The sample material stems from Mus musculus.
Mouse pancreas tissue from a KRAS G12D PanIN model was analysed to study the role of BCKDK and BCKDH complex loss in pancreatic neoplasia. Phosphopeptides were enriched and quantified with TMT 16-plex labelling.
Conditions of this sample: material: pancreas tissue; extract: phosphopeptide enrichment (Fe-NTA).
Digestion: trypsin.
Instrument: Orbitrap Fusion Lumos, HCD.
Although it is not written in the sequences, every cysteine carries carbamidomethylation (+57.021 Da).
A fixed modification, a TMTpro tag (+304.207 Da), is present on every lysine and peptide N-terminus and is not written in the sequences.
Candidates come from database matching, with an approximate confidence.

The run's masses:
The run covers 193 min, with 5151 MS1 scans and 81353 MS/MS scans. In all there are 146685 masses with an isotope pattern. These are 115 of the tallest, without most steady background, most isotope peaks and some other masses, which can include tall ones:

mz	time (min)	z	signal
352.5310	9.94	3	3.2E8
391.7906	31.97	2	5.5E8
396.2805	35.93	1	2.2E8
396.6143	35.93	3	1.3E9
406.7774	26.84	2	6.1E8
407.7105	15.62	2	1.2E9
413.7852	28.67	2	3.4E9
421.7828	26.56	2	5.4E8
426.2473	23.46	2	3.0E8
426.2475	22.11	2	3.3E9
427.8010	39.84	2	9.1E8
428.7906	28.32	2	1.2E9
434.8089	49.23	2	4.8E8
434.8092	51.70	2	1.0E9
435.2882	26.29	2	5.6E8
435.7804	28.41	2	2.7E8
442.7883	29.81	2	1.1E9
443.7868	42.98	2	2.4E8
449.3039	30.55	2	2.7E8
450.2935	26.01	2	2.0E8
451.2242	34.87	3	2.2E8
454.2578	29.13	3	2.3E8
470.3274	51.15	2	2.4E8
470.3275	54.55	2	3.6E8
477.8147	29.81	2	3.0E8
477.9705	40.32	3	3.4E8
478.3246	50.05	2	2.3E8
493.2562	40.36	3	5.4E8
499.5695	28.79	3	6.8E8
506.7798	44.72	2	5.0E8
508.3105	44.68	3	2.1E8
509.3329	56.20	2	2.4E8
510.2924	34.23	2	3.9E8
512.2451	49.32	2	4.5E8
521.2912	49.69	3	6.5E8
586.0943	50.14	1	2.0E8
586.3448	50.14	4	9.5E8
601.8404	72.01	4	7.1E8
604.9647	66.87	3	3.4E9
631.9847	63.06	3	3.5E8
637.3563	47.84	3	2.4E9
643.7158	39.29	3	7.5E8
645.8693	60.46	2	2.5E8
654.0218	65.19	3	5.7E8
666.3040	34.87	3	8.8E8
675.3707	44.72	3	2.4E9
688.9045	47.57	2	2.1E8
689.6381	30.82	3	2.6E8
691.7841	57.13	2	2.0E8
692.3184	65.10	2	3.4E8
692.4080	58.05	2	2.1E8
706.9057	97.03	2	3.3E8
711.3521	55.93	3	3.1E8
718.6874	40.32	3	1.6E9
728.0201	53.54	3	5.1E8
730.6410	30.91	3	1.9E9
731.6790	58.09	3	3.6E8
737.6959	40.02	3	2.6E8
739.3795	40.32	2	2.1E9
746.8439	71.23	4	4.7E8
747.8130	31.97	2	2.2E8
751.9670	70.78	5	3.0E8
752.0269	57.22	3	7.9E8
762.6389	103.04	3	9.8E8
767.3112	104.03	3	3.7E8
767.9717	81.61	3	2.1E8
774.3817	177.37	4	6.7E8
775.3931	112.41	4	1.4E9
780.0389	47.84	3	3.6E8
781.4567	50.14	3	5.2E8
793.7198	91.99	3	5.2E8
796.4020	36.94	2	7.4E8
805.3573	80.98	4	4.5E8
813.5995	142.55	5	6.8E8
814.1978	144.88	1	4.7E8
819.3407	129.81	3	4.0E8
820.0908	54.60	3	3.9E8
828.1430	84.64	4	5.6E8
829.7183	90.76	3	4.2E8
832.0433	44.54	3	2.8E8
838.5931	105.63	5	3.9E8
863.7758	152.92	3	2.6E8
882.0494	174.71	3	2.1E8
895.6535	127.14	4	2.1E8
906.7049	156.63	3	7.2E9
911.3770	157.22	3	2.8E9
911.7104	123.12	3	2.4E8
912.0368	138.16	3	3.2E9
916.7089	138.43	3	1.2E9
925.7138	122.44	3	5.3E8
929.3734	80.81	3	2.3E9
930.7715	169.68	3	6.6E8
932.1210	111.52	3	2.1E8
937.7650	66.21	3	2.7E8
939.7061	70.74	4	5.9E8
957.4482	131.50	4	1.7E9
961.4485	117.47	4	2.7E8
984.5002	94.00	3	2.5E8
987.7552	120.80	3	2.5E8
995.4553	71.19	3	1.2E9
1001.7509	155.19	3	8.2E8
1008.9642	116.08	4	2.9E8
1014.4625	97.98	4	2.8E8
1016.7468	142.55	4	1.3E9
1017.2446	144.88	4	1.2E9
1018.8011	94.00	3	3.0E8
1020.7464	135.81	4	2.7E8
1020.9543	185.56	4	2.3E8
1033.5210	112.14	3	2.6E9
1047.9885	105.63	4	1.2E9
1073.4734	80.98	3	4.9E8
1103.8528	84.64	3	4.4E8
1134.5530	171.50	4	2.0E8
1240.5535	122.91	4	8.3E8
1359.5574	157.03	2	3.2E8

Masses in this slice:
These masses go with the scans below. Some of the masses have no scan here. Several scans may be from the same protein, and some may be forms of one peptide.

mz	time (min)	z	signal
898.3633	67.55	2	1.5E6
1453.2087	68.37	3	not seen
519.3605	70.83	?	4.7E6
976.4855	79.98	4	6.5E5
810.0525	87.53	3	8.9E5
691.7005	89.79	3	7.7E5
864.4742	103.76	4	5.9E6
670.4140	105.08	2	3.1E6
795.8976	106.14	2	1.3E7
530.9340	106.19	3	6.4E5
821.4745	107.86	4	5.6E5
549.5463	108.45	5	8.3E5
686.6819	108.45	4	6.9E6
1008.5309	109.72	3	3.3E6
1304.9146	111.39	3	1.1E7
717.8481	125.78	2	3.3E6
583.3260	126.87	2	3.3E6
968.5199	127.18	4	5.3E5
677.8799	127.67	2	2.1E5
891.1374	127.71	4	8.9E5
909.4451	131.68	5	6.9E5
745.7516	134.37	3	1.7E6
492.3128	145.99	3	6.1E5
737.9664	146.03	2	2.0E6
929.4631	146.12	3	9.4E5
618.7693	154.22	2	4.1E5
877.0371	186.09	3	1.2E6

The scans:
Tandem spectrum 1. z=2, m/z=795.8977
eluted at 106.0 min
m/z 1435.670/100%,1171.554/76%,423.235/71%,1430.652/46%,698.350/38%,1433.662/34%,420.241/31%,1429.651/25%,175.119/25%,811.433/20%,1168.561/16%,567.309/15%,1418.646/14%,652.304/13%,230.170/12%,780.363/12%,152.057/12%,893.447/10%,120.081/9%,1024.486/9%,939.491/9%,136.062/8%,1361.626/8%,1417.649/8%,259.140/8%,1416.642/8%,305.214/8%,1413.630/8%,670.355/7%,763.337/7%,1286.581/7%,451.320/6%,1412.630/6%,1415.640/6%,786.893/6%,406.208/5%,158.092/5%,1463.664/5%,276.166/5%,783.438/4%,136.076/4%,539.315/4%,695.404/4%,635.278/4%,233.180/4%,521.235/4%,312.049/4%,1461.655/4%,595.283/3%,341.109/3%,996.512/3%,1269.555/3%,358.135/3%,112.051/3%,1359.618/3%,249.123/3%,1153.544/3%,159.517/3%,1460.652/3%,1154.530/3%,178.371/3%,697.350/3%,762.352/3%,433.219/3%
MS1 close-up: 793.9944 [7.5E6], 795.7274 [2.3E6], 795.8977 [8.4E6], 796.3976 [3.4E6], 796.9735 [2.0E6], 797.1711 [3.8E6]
Candidates, best first: {"DFMIQGGDFTR": "99%"}
From: Peptidyl-prolyl cis-trans isomerase B (Ppib, P24369)
Ion assignments: y10 at 1171.554 | y3 at 423.235 | b3 at 698.350 | b1 at 420.241 | y1 at 175.119 | b4 at 811.433 | b8 at 1168.561 | b2 at 567.309 | y6 at 652.304 | y7 at 780.363 | y8 at 893.447 | imm(F) at 120.081 | y9 at 1024.486 | b5 at 939.491 | y2-17 at 259.140 | whole tag at 305.214 | a3 at 670.355 | y7-17 at 763.337 | precursor-18(2+) at 786.893 | y3-17 at 406.208 | y1-17 at 158.092 | y2 at 276.166 | a4 at 783.438 | a2 at 539.315 | y6-17 at 635.278 | y4-17 at 521.235 | y5 at 595.283 | b6 at 996.512 | internal-QGGD at 358.135 | internal-FT at 249.123 | y10-18 at 1153.544 | y10-17 at 1154.530 | y7-18 at 762.352

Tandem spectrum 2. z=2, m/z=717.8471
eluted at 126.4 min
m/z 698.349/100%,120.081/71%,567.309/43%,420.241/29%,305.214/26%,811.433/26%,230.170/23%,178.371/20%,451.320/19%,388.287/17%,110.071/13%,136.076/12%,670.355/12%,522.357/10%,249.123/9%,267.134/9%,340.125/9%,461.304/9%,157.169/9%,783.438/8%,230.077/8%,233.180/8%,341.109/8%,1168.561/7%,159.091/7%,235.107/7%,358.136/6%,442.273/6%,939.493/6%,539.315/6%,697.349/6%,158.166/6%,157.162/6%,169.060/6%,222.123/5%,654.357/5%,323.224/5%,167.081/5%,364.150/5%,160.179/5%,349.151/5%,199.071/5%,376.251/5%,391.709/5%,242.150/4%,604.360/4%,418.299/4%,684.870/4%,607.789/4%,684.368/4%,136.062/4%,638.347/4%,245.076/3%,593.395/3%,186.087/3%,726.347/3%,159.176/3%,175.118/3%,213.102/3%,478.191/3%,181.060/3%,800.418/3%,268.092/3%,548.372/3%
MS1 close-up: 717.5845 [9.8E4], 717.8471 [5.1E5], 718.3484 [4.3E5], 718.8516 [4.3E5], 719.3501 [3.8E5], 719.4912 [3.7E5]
Against scan 1, the neutral mass is about 156.10 Da lighter. The peaks in common include that scan's b1, b2, b3, b4, b5 and b8. Shifted by that mass: scan 1's y3 to 267.134 (y2 here).
Candidates, best first: {"DFMIQGGDFT": "99%"}
From: Peptidyl-prolyl cis-trans isomerase B (Ppib, P24369) (or a close relative)
Ion assignments: b3 at 698.349 | imm(F) at 120.081 | b2 at 567.309 | b1 at 420.241 | whole tag at 305.214 | b4 at 811.433 | a3 at 670.355 | y2-18 at 249.123 | y2 at 267.134 | a4 at 783.438 | internal-GGD at 230.077 | b8 at 1168.561 | internal-QGGD at 358.136 | b5 at 939.493 | a2 at 539.315 | y3-18 at 364.150 | internal-IQ at 242.150 | internal-QG at 186.087 | y5-18 at 478.191

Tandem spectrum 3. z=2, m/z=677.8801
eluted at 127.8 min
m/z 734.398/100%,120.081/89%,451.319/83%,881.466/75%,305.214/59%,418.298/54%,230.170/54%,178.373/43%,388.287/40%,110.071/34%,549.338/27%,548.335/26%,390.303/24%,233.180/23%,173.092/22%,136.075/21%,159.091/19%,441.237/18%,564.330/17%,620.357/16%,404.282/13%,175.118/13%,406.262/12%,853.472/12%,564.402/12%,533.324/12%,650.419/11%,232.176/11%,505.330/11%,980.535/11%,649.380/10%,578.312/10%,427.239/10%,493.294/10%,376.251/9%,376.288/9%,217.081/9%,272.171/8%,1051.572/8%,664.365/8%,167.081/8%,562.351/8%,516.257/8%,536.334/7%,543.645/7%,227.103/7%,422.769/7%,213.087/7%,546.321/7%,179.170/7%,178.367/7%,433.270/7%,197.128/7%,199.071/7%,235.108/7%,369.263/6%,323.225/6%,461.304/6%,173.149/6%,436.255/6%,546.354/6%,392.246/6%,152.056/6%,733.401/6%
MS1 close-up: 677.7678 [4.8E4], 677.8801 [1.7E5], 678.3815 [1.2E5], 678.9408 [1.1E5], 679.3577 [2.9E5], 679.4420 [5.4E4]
Candidates, best first: {"TVDNFVALAT": "99%"}
From: Peptidyl-prolyl cis-trans isomerase B (Ppib, P24369)
Ion assignments: b4 at 734.398 | imm(F) at 120.081 | b5 at 881.466 | whole tag at 305.214 | y2-18 at 173.092 | b3 at 620.357 | b1 at 406.262 | a5 at 853.472 | b2 at 505.330 | b6 at 980.535 | b7 at 1051.572

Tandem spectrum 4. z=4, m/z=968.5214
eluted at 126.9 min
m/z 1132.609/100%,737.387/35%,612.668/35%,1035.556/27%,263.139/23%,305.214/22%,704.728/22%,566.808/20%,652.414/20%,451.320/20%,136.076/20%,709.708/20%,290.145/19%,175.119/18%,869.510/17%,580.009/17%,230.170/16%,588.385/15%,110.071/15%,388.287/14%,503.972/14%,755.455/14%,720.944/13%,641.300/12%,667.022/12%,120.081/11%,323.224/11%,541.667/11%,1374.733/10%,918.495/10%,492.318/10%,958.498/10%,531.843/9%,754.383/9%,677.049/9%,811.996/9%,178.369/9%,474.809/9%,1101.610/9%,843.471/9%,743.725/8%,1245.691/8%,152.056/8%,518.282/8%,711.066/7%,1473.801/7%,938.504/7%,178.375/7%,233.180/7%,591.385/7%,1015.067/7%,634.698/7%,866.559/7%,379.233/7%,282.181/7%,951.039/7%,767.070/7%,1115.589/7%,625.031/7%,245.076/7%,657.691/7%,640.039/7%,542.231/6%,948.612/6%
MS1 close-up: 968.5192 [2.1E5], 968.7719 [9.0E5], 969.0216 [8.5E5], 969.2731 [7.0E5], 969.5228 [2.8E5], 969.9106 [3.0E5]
Candidates, best first: {"EKPVIQHS[+79.9663]IDYQTAVVEIPPALIVHDDR": "99%"}
From: Protein diaphanous homolog 2 (Diaph2, O70566)
Ion assignments: y10 at 1132.609 | b10(3+) at 612.668 | y9 at 1035.556 | whole tag at 305.214 | y10(2+) at 566.808 | b6(2+) at 652.414 | imm(Y) at 136.076 | b12(3+) at 709.708 | y2 at 290.145 | y1 at 175.119 | b10-98(2+) at 869.510 | b5(2+) at 588.385 | imm(H) at 110.071 | b8-98(2+) at 755.455 | b7(2+) at 720.944 | y5 at 641.300 | b11(3+) at 667.022 | y12 at 1374.733 | b10(2+) at 918.495 | internal-PPALI at 492.318 | b4(2+) at 531.843 | y6 at 754.383 | b9-98(2+) at 811.996 | y11 at 1245.691 | y9(2+) at 518.282 | y13 at 1473.801 | y8 at 938.504 | internal-PPALIV at 591.385 | b12-98(2+) at 1015.067 | b2 at 866.559 | internal-IPPA at 379.233 | internal-PAL at 282.181 | b11-98(2+) at 951.039 | b14(3+) at 767.070 | y10-17 at 1115.589 | y4 at 542.231

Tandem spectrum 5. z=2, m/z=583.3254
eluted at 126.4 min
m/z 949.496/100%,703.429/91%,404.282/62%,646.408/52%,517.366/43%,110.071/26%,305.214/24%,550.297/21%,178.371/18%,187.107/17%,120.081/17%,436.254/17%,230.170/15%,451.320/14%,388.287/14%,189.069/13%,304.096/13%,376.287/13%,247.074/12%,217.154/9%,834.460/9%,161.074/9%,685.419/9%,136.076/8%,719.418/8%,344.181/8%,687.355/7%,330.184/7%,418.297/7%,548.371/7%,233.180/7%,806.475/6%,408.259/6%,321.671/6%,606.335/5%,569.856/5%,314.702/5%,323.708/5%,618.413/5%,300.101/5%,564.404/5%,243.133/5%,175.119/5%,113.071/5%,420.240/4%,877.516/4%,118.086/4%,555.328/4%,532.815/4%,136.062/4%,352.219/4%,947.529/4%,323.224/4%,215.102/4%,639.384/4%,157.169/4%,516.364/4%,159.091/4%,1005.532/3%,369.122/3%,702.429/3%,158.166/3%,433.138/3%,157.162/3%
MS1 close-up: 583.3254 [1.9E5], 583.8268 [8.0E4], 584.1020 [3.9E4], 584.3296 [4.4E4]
Candidates, best first: {"VLEGMDVV": "99%"}
From: Peptidyl-prolyl cis-trans isomerase B (Ppib, P24369)
Ion assignments: b6 at 949.496 | b4 at 703.429 | b1 at 404.282 | b3 at 646.408 | b2 at 517.366 | whole tag at 305.214 | internal-DV-28 at 187.107 | internal-GM at 189.069 | internal-GMD at 304.096 | a1 at 376.287 | internal-MD at 247.074 | y2 at 217.154 | internal-GM-28 at 161.074 | b4-18 at 685.419 | a3 at 618.413 | internal-LE at 243.133 | y1 at 118.086 | internal-DV at 215.102 | internal-EGMD at 433.138

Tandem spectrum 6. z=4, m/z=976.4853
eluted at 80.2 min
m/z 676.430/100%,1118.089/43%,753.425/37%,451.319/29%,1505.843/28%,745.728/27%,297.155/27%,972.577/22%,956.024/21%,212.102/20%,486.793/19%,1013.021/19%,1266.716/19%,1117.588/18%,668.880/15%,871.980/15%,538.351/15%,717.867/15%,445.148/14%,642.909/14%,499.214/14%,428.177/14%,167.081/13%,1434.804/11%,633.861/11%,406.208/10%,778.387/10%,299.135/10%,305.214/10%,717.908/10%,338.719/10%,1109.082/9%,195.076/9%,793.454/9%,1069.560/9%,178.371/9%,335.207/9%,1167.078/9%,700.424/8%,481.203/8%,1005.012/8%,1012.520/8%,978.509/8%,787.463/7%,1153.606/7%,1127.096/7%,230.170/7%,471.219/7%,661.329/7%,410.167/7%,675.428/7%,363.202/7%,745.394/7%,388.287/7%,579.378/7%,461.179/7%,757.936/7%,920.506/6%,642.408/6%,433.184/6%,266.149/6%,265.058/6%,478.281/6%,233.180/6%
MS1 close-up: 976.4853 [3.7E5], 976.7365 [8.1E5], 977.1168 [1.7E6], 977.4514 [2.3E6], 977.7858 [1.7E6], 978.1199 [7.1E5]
Candidates, best first: {"AAEEKEPAAPAS[+79.9663]PAPS[+79.9663]PVPSPT[+79.9663]PAQPQK": "50%", "AAEEKEPAAPAS[+79.9663]PAPS[+79.9663]PVPS[+79.9663]PTPAQPQK": "40%"}
The doubt is over which residue is modified.
From: MAP7 domain-containing protein 1 (Map7d1, A2AJI0)
Ion assignments under the best match: y3 at 676.430 | b9(2+) at 753.425 | y1 at 451.319 | b9 at 1505.843 | internal-PAQ at 297.155 | y6 at 972.577 | b14-98(2+) at 956.024 | y6(2+) at 486.793 | b6 at 1266.716 | y10-98(2+) at 668.880 | b12-98(2+) at 871.980 | y10(2+) at 717.867 | b8 at 1434.804 | b6(2+) at 633.861 | whole tag at 305.214 | b8(2+) at 717.908 | y3(2+) at 338.719 | b14(2+) at 1005.012 | y4-17 at 787.463 | y2 at 579.378 | internal-PS[+79.9663]PV at 461.179 | b13-98(2+) at 920.506 | internal-PAP at 266.149 | internal-S[+79.9663]P at 265.058 | y6-17(2+) at 478.281

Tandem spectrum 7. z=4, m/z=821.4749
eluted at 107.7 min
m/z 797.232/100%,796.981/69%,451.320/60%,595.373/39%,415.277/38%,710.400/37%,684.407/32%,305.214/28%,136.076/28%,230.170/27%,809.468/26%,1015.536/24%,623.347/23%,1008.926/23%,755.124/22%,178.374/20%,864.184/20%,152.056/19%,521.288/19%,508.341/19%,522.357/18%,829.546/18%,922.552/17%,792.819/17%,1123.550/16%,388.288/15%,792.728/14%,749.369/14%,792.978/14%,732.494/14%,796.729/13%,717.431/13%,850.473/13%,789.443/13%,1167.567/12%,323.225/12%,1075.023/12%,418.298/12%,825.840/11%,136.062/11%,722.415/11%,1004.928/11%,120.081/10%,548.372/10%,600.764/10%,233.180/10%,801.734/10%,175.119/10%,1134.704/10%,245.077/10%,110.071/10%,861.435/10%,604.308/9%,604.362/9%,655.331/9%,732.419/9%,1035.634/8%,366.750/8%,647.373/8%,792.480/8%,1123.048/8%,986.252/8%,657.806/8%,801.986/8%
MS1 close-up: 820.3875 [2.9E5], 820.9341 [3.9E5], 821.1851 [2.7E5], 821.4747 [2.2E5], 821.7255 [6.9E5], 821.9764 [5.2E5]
Candidates, best first: {"TDS[+79.9663]RDKPLKDVIIVDSGK": "90%", "T[+79.9663]DSRDKPLKDVIIVDSGK": "10%"}
The doubt is over which residue is modified.
From: Peptidyl-prolyl cis-trans isomerase B (Ppib, P24369)
Ion assignments under the best match: precursor-98(4+) M+1 at 797.232 | precursor-98(4+) at 796.981 | y1 at 451.320 | y3 at 595.373 | y4 at 710.400 | whole tag at 305.214 | y5 at 809.468 | b2 at 521.288 | y2 at 508.341 | y6 at 922.552 | y8 at 1134.704 | b5-98 at 861.435 | y7 at 1035.634 | b6-98(2+) at 647.373

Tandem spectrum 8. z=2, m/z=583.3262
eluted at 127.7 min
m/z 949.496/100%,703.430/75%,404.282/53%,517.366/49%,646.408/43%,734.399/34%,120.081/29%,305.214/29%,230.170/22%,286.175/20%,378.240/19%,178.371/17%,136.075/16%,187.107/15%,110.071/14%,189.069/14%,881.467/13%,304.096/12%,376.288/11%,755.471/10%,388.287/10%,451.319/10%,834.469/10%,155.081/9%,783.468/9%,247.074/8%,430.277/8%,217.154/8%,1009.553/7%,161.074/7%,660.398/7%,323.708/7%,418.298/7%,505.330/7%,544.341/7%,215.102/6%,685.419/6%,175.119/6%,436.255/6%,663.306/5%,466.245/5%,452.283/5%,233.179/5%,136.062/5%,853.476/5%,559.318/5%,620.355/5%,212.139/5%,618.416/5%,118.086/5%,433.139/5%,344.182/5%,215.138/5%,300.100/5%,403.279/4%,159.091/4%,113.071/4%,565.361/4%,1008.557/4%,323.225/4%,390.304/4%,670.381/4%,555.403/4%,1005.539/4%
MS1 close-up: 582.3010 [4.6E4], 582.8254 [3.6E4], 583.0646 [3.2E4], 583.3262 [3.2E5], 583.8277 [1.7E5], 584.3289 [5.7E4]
The same precursor as scan 5. Recurring here: scan 5's b1, b2, b3, b4, b6, y1 and y2.
Candidates, best first: {"VLEGMDVV": "99%"}
From: Peptidyl-prolyl cis-trans isomerase B (Ppib, P24369)
Ion assignments: b6 at 949.496 | b4 at 703.430 | b1 at 404.282 | b2 at 517.366 | b3 at 646.408 | whole tag at 305.214 | internal-DV-28 at 187.107 | internal-GM at 189.069 | internal-GMD at 304.096 | a1 at 376.288 | b5 at 834.469 | internal-MD at 247.074 | y2 at 217.154 | internal-GM-28 at 161.074 | internal-DV at 215.102 | b4-18 at 685.419 | a3 at 618.416 | y1 at 118.086 | internal-EGMD at 433.139

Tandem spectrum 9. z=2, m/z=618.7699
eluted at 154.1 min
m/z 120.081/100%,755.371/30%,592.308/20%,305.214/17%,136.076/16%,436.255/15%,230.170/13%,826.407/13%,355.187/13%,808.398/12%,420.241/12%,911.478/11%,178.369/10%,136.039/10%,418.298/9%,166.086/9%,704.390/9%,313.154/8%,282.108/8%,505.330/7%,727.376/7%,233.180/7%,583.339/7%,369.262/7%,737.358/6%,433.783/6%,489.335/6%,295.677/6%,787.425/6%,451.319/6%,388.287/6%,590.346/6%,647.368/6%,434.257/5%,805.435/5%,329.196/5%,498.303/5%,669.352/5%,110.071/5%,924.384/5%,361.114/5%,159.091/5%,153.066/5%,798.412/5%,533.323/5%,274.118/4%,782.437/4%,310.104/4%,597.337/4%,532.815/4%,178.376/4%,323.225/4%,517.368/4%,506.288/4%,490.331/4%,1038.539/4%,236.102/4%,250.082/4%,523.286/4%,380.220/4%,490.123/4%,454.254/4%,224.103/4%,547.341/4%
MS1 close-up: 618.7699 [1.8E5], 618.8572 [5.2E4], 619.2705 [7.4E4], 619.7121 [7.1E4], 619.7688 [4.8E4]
Candidates, best first: {"MSS[+79.9663]YAFF": "98%"}
From: High mobility group protein B1 (Hmgb1, P63158) (or a close relative)
Ion assignments: imm(F) at 120.081 | b4-98 at 755.371 | b3-98 at 592.308 | whole tag at 305.214 | imm(Y) at 136.076 | b1 at 436.255 | b5-98 at 826.407 | y1 at 166.086 | y2 at 313.154 | b5 at 924.384 | b2 at 523.286

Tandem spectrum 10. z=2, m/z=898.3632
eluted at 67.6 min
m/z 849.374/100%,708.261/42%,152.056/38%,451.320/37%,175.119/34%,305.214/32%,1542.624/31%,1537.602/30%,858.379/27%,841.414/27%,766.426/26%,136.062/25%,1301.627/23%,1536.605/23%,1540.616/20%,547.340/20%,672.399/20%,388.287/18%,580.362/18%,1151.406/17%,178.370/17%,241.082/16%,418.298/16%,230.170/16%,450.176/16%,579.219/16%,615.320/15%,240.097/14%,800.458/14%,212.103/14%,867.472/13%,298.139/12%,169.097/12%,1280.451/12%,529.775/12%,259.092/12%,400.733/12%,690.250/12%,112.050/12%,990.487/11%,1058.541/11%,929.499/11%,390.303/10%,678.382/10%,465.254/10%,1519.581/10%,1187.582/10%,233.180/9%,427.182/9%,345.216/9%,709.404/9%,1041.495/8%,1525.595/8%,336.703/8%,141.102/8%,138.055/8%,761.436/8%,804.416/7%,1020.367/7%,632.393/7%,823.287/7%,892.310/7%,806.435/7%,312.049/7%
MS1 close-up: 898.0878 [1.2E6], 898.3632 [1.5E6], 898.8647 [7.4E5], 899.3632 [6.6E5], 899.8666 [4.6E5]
Candidates, best first: {"LEMQS[+79.9663]DEECDR": "99%"}
From: Zinc finger protein Helios (Ikzf2, P81183)
Ion assignments: precursor-98(2+) at 849.374 | y5 at 708.261 | y1 at 175.119 | whole tag at 305.214 | b2 at 547.340 | y9-98 at 1151.406 | b1 at 418.298 | y3 at 450.176 | y4 at 579.219 | y10-98 at 1280.451 | y5-18 at 690.250 | b6-98 at 990.487 | a1 at 390.303 | b3 at 678.382 | y8-98 at 1020.367 | y6 at 823.287 | y7-98 at 892.310 | b4 at 806.435

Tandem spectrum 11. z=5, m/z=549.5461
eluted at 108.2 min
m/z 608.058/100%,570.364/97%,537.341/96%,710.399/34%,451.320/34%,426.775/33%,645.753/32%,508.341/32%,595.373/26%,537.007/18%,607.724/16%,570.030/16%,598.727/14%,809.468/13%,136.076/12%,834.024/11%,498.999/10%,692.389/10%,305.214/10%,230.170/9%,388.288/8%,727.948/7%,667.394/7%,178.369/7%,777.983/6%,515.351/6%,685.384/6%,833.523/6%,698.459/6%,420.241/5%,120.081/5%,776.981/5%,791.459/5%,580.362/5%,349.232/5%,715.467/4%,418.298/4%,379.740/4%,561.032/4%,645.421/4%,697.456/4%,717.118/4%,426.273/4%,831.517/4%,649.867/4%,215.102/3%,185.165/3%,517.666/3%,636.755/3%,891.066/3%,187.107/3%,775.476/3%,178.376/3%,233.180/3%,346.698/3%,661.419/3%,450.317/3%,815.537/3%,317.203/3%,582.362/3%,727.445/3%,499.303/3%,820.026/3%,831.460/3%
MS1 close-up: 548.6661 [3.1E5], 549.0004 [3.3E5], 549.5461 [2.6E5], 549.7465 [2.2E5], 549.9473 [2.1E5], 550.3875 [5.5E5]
Relative to scan 7, this peptide measures about 539.18 Da lighter. Shared peaks include that scan's y1, y2, y3, y4 and y5.
Candidates, best first: {"DKPLKDVIIVDSGK": "99%"}
From: Peptidyl-prolyl cis-trans isomerase B (Ppib, P24369)
Ion assignments: b8(3+) at 608.058 | b7(3+) at 570.364 | b6(3+) at 537.341 | y4 at 710.399 | y1 at 451.320 | b2(2+) at 426.775 | b9(3+) at 645.753 | y2 at 508.341 | y3 at 595.373 | y5 at 809.468 | b5(3+) at 498.999 | y4-18 at 692.389 | whole tag at 305.214 | b1 at 420.241 | y5-18 at 791.459 | b11(3+) at 717.118 | internal-DV at 215.102 | internal-DV-28 at 187.107 | y4-18(2+) at 346.698 | internal-LKD at 661.419

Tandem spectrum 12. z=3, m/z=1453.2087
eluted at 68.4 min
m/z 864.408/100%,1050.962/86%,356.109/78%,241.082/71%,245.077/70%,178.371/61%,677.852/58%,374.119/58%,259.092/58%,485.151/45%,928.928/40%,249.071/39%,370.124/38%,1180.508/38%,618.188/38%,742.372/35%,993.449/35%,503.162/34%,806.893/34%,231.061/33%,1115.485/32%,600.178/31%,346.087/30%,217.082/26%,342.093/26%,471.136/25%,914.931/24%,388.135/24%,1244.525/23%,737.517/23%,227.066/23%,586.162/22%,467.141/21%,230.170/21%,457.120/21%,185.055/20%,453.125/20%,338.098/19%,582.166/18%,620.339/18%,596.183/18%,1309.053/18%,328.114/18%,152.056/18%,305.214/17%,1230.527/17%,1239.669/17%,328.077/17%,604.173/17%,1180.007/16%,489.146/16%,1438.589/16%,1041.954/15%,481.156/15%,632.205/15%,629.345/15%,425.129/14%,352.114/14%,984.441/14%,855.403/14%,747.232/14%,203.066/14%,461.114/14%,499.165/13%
Candidates, best first: {"KEEEDDEEDEEDEEEEEEEEDEDEEEDDDD": "90%"}
From: High mobility group protein B1 (Hmgb1, P63158)
Ion assignments: b9(2+) at 864.408 | b12(2+) at 1050.962 | internal-EED-18 at 356.109 | b6(2+) at 677.852 | internal-EED at 374.119 | b10(2+) at 928.928 | y2 at 249.071 | internal-EEE-18 at 370.124 | b14(2+) M+1 at 1180.508 | b7(2+) at 742.372 | b11(2+) at 993.449 | internal-EEED at 503.162 | b8(2+) at 806.893 | y2-18 at 231.061 | b13(2+) at 1115.485 | y3-18 at 346.087 | internal-EEE at 388.135 | b15(2+) at 1244.525 | b1 at 737.517 | b5(2+) at 620.339 | b16(2+) at 1309.053 | whole tag at 305.214 | b5 at 1239.669 | b14(2+) at 1180.007 | internal-EEDD at 489.146 | b12-18(2+) at 1041.954 | b11-18(2+) at 984.441 | b9-18(2+) at 855.403 | y4-18 at 461.114

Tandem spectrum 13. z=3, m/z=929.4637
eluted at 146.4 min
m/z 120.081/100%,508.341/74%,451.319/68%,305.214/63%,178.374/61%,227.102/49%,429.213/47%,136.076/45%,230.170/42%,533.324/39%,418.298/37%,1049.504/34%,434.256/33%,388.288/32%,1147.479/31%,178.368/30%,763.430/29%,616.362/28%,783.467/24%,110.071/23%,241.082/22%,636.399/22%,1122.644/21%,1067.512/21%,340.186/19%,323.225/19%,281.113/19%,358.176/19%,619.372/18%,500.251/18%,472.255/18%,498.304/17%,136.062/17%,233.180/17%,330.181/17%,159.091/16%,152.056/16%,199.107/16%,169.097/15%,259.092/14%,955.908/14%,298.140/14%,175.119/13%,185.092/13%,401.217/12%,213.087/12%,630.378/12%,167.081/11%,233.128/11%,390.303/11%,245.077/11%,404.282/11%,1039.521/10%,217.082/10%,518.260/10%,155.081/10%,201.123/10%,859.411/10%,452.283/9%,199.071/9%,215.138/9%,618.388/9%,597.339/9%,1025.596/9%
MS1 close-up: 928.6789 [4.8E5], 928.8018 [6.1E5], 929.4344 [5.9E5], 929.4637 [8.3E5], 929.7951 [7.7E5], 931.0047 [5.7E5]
Candidates, best first: {"LDT[+79.9663]FCGSPPYAAPELFQGK": "85%", "LDTFCGS[+79.9663]PPYAAPELFQGK": "15%"}
The doubt is over which residue is modified.
From: Serine/threonine-protein kinase MARK2 (Mark2, Q05512) (or a close relative)
Ion assignments under the best match: imm(F) at 120.081 | y2 at 508.341 | y1 at 451.319 | whole tag at 305.214 | internal-PPYA at 429.213 | imm(Y) at 136.076 | b2 at 533.324 | b1 at 418.298 | b7-18 at 1147.479 | b4-98 at 763.430 | b3-98 at 616.362 | y4 at 783.467 | y3 at 636.399 | y7 at 1122.644 | b7-98 at 1067.512 | internal-PEL at 340.186 | internal-PPY at 358.176 | y3-17 at 619.372 | internal-PPYAA at 500.251 | internal-APE at 298.140 | a1 at 390.303 | internal-ELFQ at 518.260 | y3-18 at 618.388 | y8(2+) at 597.339 | y6 at 1025.596

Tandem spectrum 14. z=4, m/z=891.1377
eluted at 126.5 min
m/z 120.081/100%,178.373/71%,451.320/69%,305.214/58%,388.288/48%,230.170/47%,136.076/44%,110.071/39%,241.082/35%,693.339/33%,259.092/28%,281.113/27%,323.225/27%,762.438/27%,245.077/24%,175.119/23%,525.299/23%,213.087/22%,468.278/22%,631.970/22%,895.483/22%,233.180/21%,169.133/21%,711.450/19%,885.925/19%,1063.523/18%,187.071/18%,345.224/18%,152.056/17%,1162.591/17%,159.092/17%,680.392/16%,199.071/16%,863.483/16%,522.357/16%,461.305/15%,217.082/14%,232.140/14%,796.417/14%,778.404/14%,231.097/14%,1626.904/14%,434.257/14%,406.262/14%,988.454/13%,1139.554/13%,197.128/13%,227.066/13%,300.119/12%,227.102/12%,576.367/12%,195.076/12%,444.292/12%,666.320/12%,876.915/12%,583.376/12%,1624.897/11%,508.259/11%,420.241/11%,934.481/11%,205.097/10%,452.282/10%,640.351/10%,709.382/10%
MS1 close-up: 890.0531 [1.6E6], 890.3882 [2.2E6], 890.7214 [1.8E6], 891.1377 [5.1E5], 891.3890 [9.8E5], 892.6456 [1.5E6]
Candidates, best first: {"TIGENDEVPVEPES[+79.9663]DS[+79.9663]GDEEEEGPIVLGR": "90%"}
From: Probable ATP-dependent RNA helicase DDX27 (Ddx27, Q921N6)
Ion assignments: whole tag at 305.214 | y1 at 175.119 | y7 at 711.450 | b7 at 1063.523 | y3 at 345.224 | b8 at 1162.591 | y2 at 232.140 | b1 at 406.262 | b3 at 576.367 | y4 at 444.292 | b6 at 934.481

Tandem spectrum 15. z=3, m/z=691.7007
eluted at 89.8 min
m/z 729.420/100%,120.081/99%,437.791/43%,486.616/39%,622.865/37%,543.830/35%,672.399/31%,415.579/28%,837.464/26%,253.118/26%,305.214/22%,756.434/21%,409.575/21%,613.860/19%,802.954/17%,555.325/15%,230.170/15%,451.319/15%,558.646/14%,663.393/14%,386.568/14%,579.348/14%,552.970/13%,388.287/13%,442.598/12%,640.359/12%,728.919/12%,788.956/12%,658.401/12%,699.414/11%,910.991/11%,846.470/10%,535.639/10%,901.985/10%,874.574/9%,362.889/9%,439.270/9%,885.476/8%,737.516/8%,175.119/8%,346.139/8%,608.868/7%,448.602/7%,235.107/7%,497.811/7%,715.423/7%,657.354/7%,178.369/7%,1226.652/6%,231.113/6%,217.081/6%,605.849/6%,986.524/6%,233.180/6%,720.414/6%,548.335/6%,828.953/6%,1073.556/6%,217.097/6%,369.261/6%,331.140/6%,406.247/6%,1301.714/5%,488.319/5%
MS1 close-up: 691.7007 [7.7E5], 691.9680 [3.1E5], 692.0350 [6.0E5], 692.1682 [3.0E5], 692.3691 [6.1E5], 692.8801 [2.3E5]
Candidates, best first: {"KHPDASVNFSEFS": "99%"}
From: High mobility group protein B1 (Hmgb1, P63158)
Ion assignments: b8(2+) at 729.420 | imm(F) at 120.081 | b2(2+) at 437.791 | b6(2+) at 622.865 | b4(2+) at 543.830 | b7(2+) at 672.399 | b10-18(2+) at 837.464 | y2 at 253.118 | whole tag at 305.214 | b6-18(2+) at 613.860 | b9(2+) at 802.954 | b7-18(2+) at 663.393 | b5(2+) at 579.348 | b11(2+) at 910.991 | b10(2+) at 846.470 | b11-18(2+) at 901.985 | b2 at 874.574 | b1 at 737.516 | y2-18 at 235.107 | internal-SE at 217.081 | b8-18(2+) at 720.414 | b1(2+) at 369.261

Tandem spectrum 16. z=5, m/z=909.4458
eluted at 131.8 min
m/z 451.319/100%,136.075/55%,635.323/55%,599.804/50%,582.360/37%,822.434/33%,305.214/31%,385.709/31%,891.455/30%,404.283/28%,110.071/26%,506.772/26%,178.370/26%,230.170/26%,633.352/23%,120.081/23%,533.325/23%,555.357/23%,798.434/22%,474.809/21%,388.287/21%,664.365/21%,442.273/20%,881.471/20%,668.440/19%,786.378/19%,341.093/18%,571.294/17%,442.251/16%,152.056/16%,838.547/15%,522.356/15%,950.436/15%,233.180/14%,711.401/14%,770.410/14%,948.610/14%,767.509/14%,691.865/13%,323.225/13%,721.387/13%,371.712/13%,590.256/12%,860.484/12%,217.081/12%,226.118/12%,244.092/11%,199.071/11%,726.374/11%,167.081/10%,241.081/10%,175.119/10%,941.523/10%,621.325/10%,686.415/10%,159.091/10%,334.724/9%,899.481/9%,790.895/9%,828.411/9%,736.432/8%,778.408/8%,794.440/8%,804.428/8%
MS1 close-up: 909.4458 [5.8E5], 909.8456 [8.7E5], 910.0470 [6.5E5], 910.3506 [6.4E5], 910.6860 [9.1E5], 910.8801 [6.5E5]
Candidates, best first: {"GVGDHLEEGALS[+79.9663]EGPGVELLRVDSTEEINEQTSEMK": "65%", "GVGDHLEEGALSEGPGVELLRVDS[+79.9663]TEEINEQTSEMK": "15%", "GVGDHLEEGALSEGPGVELLRVDST[+79.9663]EEINEQTSEMK": "5%", "something else": "15%"}
The doubt is over which residue is modified.
From: Rho GTPase-activating protein 30 (Arhgap30, Q640N3)
Ion assignments under the best match: y1 at 451.319 | b10(2+) at 635.323 | b9(2+) at 599.804 | y2 at 582.360 | whole tag at 305.214 | b5(2+) at 385.709 | imm(H) at 110.071 | b7(2+) at 506.772 | b4 at 633.352 | y4 at 798.434 | y5-18 at 881.471 | b8(2+) at 571.294 | b6(2+) at 442.251 | y3 at 711.401 | b5 at 770.410 | b11(2+) at 691.865 | b12-98(2+) at 726.374 | y5 at 899.481 | b13-98(2+) at 790.895

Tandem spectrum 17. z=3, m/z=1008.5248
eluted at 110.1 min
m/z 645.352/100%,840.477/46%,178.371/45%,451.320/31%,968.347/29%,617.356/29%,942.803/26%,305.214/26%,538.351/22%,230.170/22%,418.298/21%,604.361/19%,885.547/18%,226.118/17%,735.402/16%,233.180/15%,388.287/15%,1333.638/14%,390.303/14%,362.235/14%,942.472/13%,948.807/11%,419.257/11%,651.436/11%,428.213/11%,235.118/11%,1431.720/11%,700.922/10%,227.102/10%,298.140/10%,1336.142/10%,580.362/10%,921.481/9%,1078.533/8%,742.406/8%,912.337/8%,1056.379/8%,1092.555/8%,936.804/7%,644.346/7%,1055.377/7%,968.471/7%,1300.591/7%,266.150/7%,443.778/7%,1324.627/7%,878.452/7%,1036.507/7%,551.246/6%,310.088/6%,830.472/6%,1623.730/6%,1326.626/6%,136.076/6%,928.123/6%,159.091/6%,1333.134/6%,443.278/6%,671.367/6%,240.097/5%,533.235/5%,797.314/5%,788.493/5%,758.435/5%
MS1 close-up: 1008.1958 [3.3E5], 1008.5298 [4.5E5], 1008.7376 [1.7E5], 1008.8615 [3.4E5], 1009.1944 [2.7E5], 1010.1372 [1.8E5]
Candidates, best first: {"LGEMWN[+0.9840]NTAADDKQPYEK": "95%"}
From: High mobility group protein B1 (Hmgb1, P63158)
Ion assignments: y4 at 840.477 | y1 at 451.320 | whole tag at 305.214 | b1 at 418.298 | b3 at 604.361 | b4 at 735.402 | a1 at 390.303 | y6(2+) at 700.922 | y2 at 580.362 | b5 at 921.481 | b14(2+) at 1092.555 | b6 at 1036.507 | b12 at 1623.730 | imm(Y) at 136.076 | imm(W) at 159.091 | y7(2+) at 758.435

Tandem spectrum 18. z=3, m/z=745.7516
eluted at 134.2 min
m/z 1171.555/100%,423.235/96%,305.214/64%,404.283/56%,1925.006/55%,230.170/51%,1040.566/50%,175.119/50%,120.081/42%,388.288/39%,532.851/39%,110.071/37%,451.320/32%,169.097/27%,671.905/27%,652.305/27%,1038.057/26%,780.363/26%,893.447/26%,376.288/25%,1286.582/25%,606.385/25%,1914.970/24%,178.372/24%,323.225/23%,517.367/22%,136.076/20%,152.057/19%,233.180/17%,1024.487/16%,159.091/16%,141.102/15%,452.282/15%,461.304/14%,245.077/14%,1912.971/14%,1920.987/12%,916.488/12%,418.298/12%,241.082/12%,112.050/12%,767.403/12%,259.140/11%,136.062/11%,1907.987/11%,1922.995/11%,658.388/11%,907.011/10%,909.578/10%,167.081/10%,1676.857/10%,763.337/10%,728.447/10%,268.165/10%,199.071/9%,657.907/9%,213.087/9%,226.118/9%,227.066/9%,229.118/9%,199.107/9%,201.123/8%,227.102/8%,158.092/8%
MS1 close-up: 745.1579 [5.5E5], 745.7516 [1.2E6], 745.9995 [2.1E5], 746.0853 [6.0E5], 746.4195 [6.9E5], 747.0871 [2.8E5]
Against scan 1, this peptide measures about 644.45 Da heavier. Recurring here: scan 1's y1, y3, y6, y7, y8, y9 and y10.
Candidates, best first: {"VIKDFMIQGGDFTR": "99%"}
From: Peptidyl-prolyl cis-trans isomerase B (Ppib, P24369)
Ion assignments: y10 at 1171.555 | y3 at 423.235 | whole tag at 305.214 | b1 at 404.283 | y1 at 175.119 | imm(F) at 120.081 | b4(2+) at 532.851 | b6(2+) at 671.905 | y6 at 652.305 | y7 at 780.363 | y8 at 893.447 | a1 at 376.288 | y11 at 1286.582 | b5(2+) at 606.385 | b2 at 517.367 | y9 at 1024.487 | y13(2+) at 916.488 | y2-17 at 259.140 | b11(2+) at 907.011 | y7-17 at 763.337 | b7(2+) at 728.447 | y1-17 at 158.092

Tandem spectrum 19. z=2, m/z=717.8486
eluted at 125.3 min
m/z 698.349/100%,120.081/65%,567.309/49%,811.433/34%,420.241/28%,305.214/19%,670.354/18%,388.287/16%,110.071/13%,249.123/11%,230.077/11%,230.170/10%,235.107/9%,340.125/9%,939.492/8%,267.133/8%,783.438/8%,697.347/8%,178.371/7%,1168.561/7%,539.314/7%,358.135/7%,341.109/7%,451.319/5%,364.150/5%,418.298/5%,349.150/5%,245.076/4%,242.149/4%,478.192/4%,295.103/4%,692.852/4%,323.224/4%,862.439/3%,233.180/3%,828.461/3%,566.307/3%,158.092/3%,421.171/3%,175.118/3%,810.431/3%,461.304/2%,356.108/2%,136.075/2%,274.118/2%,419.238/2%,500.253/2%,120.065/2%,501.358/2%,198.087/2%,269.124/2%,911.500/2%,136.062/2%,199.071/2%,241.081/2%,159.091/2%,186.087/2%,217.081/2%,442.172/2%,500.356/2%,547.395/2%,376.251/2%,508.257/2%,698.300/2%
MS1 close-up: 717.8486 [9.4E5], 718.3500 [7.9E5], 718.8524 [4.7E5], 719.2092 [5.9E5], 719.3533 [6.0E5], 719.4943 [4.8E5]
Same precursor as scan 2. Shared peaks include that scan's b1, b2, b3, b4, b5, b8 and y2.
Candidates, best first: {"DFMIQGGDFT": "99%"}
From: Peptidyl-prolyl cis-trans isomerase B (Ppib, P24369) (or a close relative)
Ion assignments: b3 at 698.349 | imm(F) at 120.081 | b2 at 567.309 | b4 at 811.433 | b1 at 420.241 | whole tag at 305.214 | a3 at 670.354 | y2-18 at 249.123 | internal-GGD at 230.077 | b5 at 939.492 | y2 at 267.133 | a4 at 783.438 | b8 at 1168.561 | a2 at 539.314 | internal-QGGD at 358.135 | y3-18 at 364.150 | internal-IQ at 242.149 | y5-18 at 478.192 | internal-QG-28 at 158.092 | y4-18 at 421.171 | y1 at 120.065 | a5 at 911.500 | internal-QG at 186.087

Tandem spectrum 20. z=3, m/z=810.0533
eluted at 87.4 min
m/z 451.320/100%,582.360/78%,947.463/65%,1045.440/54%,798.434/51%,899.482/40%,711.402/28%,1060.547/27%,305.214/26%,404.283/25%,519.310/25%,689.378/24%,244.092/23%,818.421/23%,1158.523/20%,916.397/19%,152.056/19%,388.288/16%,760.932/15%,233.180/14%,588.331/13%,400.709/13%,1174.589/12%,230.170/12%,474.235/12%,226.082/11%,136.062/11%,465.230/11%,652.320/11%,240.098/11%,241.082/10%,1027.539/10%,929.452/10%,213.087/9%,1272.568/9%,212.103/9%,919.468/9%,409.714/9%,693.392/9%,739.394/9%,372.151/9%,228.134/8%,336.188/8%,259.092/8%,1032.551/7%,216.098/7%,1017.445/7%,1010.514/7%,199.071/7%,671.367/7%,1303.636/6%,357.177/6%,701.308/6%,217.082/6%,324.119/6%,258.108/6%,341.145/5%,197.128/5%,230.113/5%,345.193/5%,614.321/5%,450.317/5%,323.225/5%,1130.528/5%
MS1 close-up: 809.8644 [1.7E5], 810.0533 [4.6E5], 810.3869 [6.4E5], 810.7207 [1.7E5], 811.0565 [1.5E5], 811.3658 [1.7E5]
Candidates, best first: {"VDS[+79.9663]TEEINEQTSEMK": "90%", "VDST[+79.9663]EEINEQTSEMK": "5%"}
The doubt is over which residue is modified.
From: Rho GTPase-activating protein 30 (Arhgap30, Q640N3)
Ion assignments under the best match: y1 at 451.320 | y2 at 582.360 | b6-98 at 947.463 | b6 at 1045.440 | y4 at 798.434 | y5 at 899.482 | y3 at 711.402 | b7-98 at 1060.547 | whole tag at 305.214 | b1 at 404.283 | b2 at 519.310 | b4-98 at 689.378 | internal-NE at 244.092 | b5-98 at 818.421 | b7 at 1158.523 | b5 at 916.397 | b3-98 at 588.331 | b8-98 at 1174.589 | internal-NE-18 at 226.082 | internal-EQ-18 at 240.098 | internal-EE-18 at 241.082 | y6 at 1027.539 | b8 at 1272.568 | internal-QT-18 at 212.103 | y3-18 at 693.392 | internal-NEQ at 372.151 | internal-IN at 228.134 | internal-EE at 259.092 | internal-NE-28 at 216.098 | a6 at 1017.445 | y6-17 at 1010.514 | internal-SE-18 at 199.071 | b9-98 at 1303.636 | internal-EIN at 357.177 | internal-SE at 217.082 | internal-EQ at 258.108 | internal-QT at 230.113 | a7 at 1130.528

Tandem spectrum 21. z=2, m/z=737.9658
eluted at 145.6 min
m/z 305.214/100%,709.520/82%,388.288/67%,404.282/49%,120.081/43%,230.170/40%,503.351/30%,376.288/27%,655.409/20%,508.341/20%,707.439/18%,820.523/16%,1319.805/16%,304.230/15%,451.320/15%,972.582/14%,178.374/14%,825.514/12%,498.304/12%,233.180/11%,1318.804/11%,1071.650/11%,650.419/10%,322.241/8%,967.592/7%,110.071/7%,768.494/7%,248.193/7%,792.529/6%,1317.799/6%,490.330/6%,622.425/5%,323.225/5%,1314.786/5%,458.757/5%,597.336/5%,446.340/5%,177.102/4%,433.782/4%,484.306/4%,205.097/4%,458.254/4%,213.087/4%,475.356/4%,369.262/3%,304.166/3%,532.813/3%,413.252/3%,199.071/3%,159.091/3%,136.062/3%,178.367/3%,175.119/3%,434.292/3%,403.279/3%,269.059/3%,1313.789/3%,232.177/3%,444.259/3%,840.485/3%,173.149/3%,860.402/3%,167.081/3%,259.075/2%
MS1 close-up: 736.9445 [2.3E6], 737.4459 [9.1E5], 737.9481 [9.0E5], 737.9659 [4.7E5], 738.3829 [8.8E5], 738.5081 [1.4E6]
Candidates, best first: {"VVFGLFGK": "99%"}
From: Peptidyl-prolyl cis-trans isomerase B (Ppib, P24369)
Ion assignments: whole tag at 305.214 | b1 at 404.282 | imm(F) at 120.081 | b2 at 503.351 | a1 at 376.288 | y3 at 655.409 | y2 at 508.341 | b4 at 707.439 | b5 at 820.523 | y1 at 451.320 | y6 at 972.582 | y5 at 825.514 | y7 at 1071.650 | b3 at 650.419 | b6 at 967.592 | y4 at 768.494 | a5 at 792.529 | y2-18 at 490.330 | a3 at 622.425 | a2 at 475.356 | internal-VFG at 304.166 | y1-17 at 434.292

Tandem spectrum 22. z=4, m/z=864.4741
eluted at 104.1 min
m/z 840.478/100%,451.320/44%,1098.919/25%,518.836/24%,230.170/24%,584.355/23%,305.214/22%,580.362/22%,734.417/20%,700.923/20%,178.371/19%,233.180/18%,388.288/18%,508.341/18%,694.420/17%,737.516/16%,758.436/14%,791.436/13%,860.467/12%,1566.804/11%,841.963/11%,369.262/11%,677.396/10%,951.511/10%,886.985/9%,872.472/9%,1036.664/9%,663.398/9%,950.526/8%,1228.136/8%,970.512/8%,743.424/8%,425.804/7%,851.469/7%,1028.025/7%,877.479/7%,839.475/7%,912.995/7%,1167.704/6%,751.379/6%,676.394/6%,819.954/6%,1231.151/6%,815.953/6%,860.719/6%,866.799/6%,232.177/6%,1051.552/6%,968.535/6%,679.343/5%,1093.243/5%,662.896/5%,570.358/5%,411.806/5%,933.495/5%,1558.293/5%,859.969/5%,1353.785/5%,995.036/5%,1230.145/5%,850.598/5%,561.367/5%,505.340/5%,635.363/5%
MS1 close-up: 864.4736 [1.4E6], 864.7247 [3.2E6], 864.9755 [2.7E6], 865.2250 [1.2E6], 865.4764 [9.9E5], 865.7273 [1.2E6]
Against scan 17, this peptide measures about 431.31 Da heavier. The peaks in common include scan 17's y1, y2, y4, y6(2+) and y7(2+).
Candidates, best first: {"KLGEMWNNTAADDKQPYEK": "99%"}
From: High mobility group protein B1 (Hmgb1, P63158)
Ion assignments: y4 at 840.478 | y1 at 451.320 | b4(2+) at 518.836 | b5(2+) at 584.355 | whole tag at 305.214 | y2 at 580.362 | b7(2+) at 734.417 | y6(2+) at 700.923 | b1 at 737.516 | y7(2+) at 758.436 | b8(2+) at 791.436 | b9(2+) at 841.963 | b1(2+) at 369.262 | b6(2+) at 677.396 | y5-17 at 951.511 | y10(2+) at 886.985 | b15(3+) at 872.472 | b4 at 1036.664 | y5-18 at 950.526 | b12(2+) at 970.512 | y3 at 743.424 | b2(2+) at 425.804 | y9(2+) at 851.469 | b13(2+) at 1028.025 | b10(2+) at 877.479 | b11(2+) at 912.995 | b5 at 1167.704 | internal-DKQ at 676.394 | y8(2+) at 815.953 | y13(2+) at 1051.552 | y5 at 968.535 | precursor-18(4+) at 859.969 | b6 at 1353.785 | b2 at 850.598 | internal-KQ at 561.367

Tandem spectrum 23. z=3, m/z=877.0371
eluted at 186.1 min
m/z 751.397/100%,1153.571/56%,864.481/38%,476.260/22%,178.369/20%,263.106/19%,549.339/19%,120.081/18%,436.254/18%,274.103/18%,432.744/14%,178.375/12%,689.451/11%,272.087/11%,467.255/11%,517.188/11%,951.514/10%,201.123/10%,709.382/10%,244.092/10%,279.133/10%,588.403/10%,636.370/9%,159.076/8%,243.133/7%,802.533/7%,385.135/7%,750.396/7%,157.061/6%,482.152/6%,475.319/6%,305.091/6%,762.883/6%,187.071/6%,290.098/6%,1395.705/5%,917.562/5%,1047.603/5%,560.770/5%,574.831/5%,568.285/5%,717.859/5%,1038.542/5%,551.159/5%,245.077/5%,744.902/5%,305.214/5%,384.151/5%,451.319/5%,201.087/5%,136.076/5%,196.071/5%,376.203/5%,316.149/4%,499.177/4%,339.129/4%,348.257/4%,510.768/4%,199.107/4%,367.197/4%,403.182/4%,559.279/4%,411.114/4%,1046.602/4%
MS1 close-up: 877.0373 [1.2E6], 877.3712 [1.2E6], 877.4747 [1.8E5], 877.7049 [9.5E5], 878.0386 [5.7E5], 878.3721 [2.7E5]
Candidates, best first: {"MISDISSDIEALGCSMDQDS[+79.9663]A": "80%", "MISDISSDIEALGCS[+79.9663]MDQDSA": "20%"}
The doubt is over which residue is modified.
From: Cerebral cavernous malformations protein 2 homolog (Ccm2, Q8K2Y9)
Ion assignments under the best match: b4 at 751.397 | b8 at 1153.571 | b5 at 864.481 | b2 at 549.339 | b1 at 436.254 | y3-98 at 274.103 | internal-SSD-18 at 272.087 | y5-98 at 517.188 | b6 at 951.514 | internal-IS at 201.123 | internal-DQ at 244.092 | b3 at 636.370 | y2-98 at 159.076 | internal-IE at 243.133 | internal-GCS at 305.091 | internal-SSD at 290.098 | b10 at 1395.705 | b7 at 1038.542 | whole tag at 305.214 | internal-EA at 201.087 | internal-ISD at 316.149 | internal-SDIS at 403.182

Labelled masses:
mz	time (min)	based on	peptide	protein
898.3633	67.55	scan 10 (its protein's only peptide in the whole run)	LEMQS[+79.9663]DEECDR	Ikzf2 (rests on one peptide)
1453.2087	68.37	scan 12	KEEEDDEEDEEDEEEEEEEEDEDEEEDDDD	Hmgb1
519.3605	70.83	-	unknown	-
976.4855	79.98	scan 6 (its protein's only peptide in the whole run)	AAEEKEPAAPAS[+79.9663]PAPS[+79.9663]PVPSPT[+79.9663]PAQPQK (site uncertain)	Map7d1 (rests on one peptide)
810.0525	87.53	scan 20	VDS[+79.9663]TEEINEQTSEMK (site uncertain)	Arhgap30
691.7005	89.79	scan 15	KHPDASVNFSEFS	Hmgb1
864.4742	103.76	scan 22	KLGEMWNNTAADDKQPYEK	Hmgb1
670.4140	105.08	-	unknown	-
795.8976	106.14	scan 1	DFMIQGGDFTR	Ppib
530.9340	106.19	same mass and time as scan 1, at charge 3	DFMIQGGDFTR	Ppib
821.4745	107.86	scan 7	TDS[+79.9663]RDKPLKDVIIVDSGK (site uncertain)	Ppib
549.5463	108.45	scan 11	DKPLKDVIIVDSGK	Ppib
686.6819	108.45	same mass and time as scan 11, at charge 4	DKPLKDVIIVDSGK	Ppib
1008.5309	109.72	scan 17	LGEMWN[+0.9840]NTAADDKQPYEK	Hmgb1
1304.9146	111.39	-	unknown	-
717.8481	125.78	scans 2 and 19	DFMIQGGDFT	Ppib (or a close relative)
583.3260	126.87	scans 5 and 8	VLEGMDVV	Ppib
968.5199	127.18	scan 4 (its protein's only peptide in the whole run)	EKPVIQHS[+79.9663]IDYQTAVVEIPPALIVHDDR	Diaph2 (rests on one peptide)
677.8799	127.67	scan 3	TVDNFVALAT	Ppib
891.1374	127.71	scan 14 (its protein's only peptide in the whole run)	TIGENDEVPVEPES[+79.9663]DS[+79.9663]GDEEEEGPIVLGR	Ddx27 (rests on one peptide)
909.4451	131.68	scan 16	GVGDHLEEGALS[+79.9663]EGPGVELLRVDSTEEINEQTSEMK (site uncertain)	Arhgap30
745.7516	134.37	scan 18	VIKDFMIQGGDFTR	Ppib
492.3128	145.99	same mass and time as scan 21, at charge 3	VVFGLFGK	Ppib
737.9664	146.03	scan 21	VVFGLFGK	Ppib
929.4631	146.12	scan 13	LDT[+79.9663]FCGSPPYAAPELFQGK (site uncertain)	Mark2 (or a close relative)
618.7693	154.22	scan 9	MSS[+79.9663]YAFF	Hmgb1 (or a close relative)
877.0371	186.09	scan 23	MISDISSDIEALGCSMDQDS[+79.9663]A (site uncertain)	Ccm2

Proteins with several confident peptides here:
- Scans 1, 2, 3, 5, 7, 8, 11, 18, 19 and 21: 8 peptides of Peptidyl-prolyl cis-trans isomerase B (Ppib, P24369). These scans cover residues 60-67, 72-81, 96-109, 172-179 and 187-204 of its 216 residues. 1 of the peptides could also come from a close relative.
- Scans 9, 12, 15, 17 and 22: 5 peptides of High mobility group protein B1 (Hmgb1, P63158). These scans cover residues 13-19, 30-42, 128-146 and 185-214 of its 215 residues. 1 of the peptides could also come from a close relative.
- Scans 16 and 20: 2 peptides of Rho GTPase-activating protein 30 (Arhgap30, Q640N3). These scans cover residues 852-887 of its 1101 residues.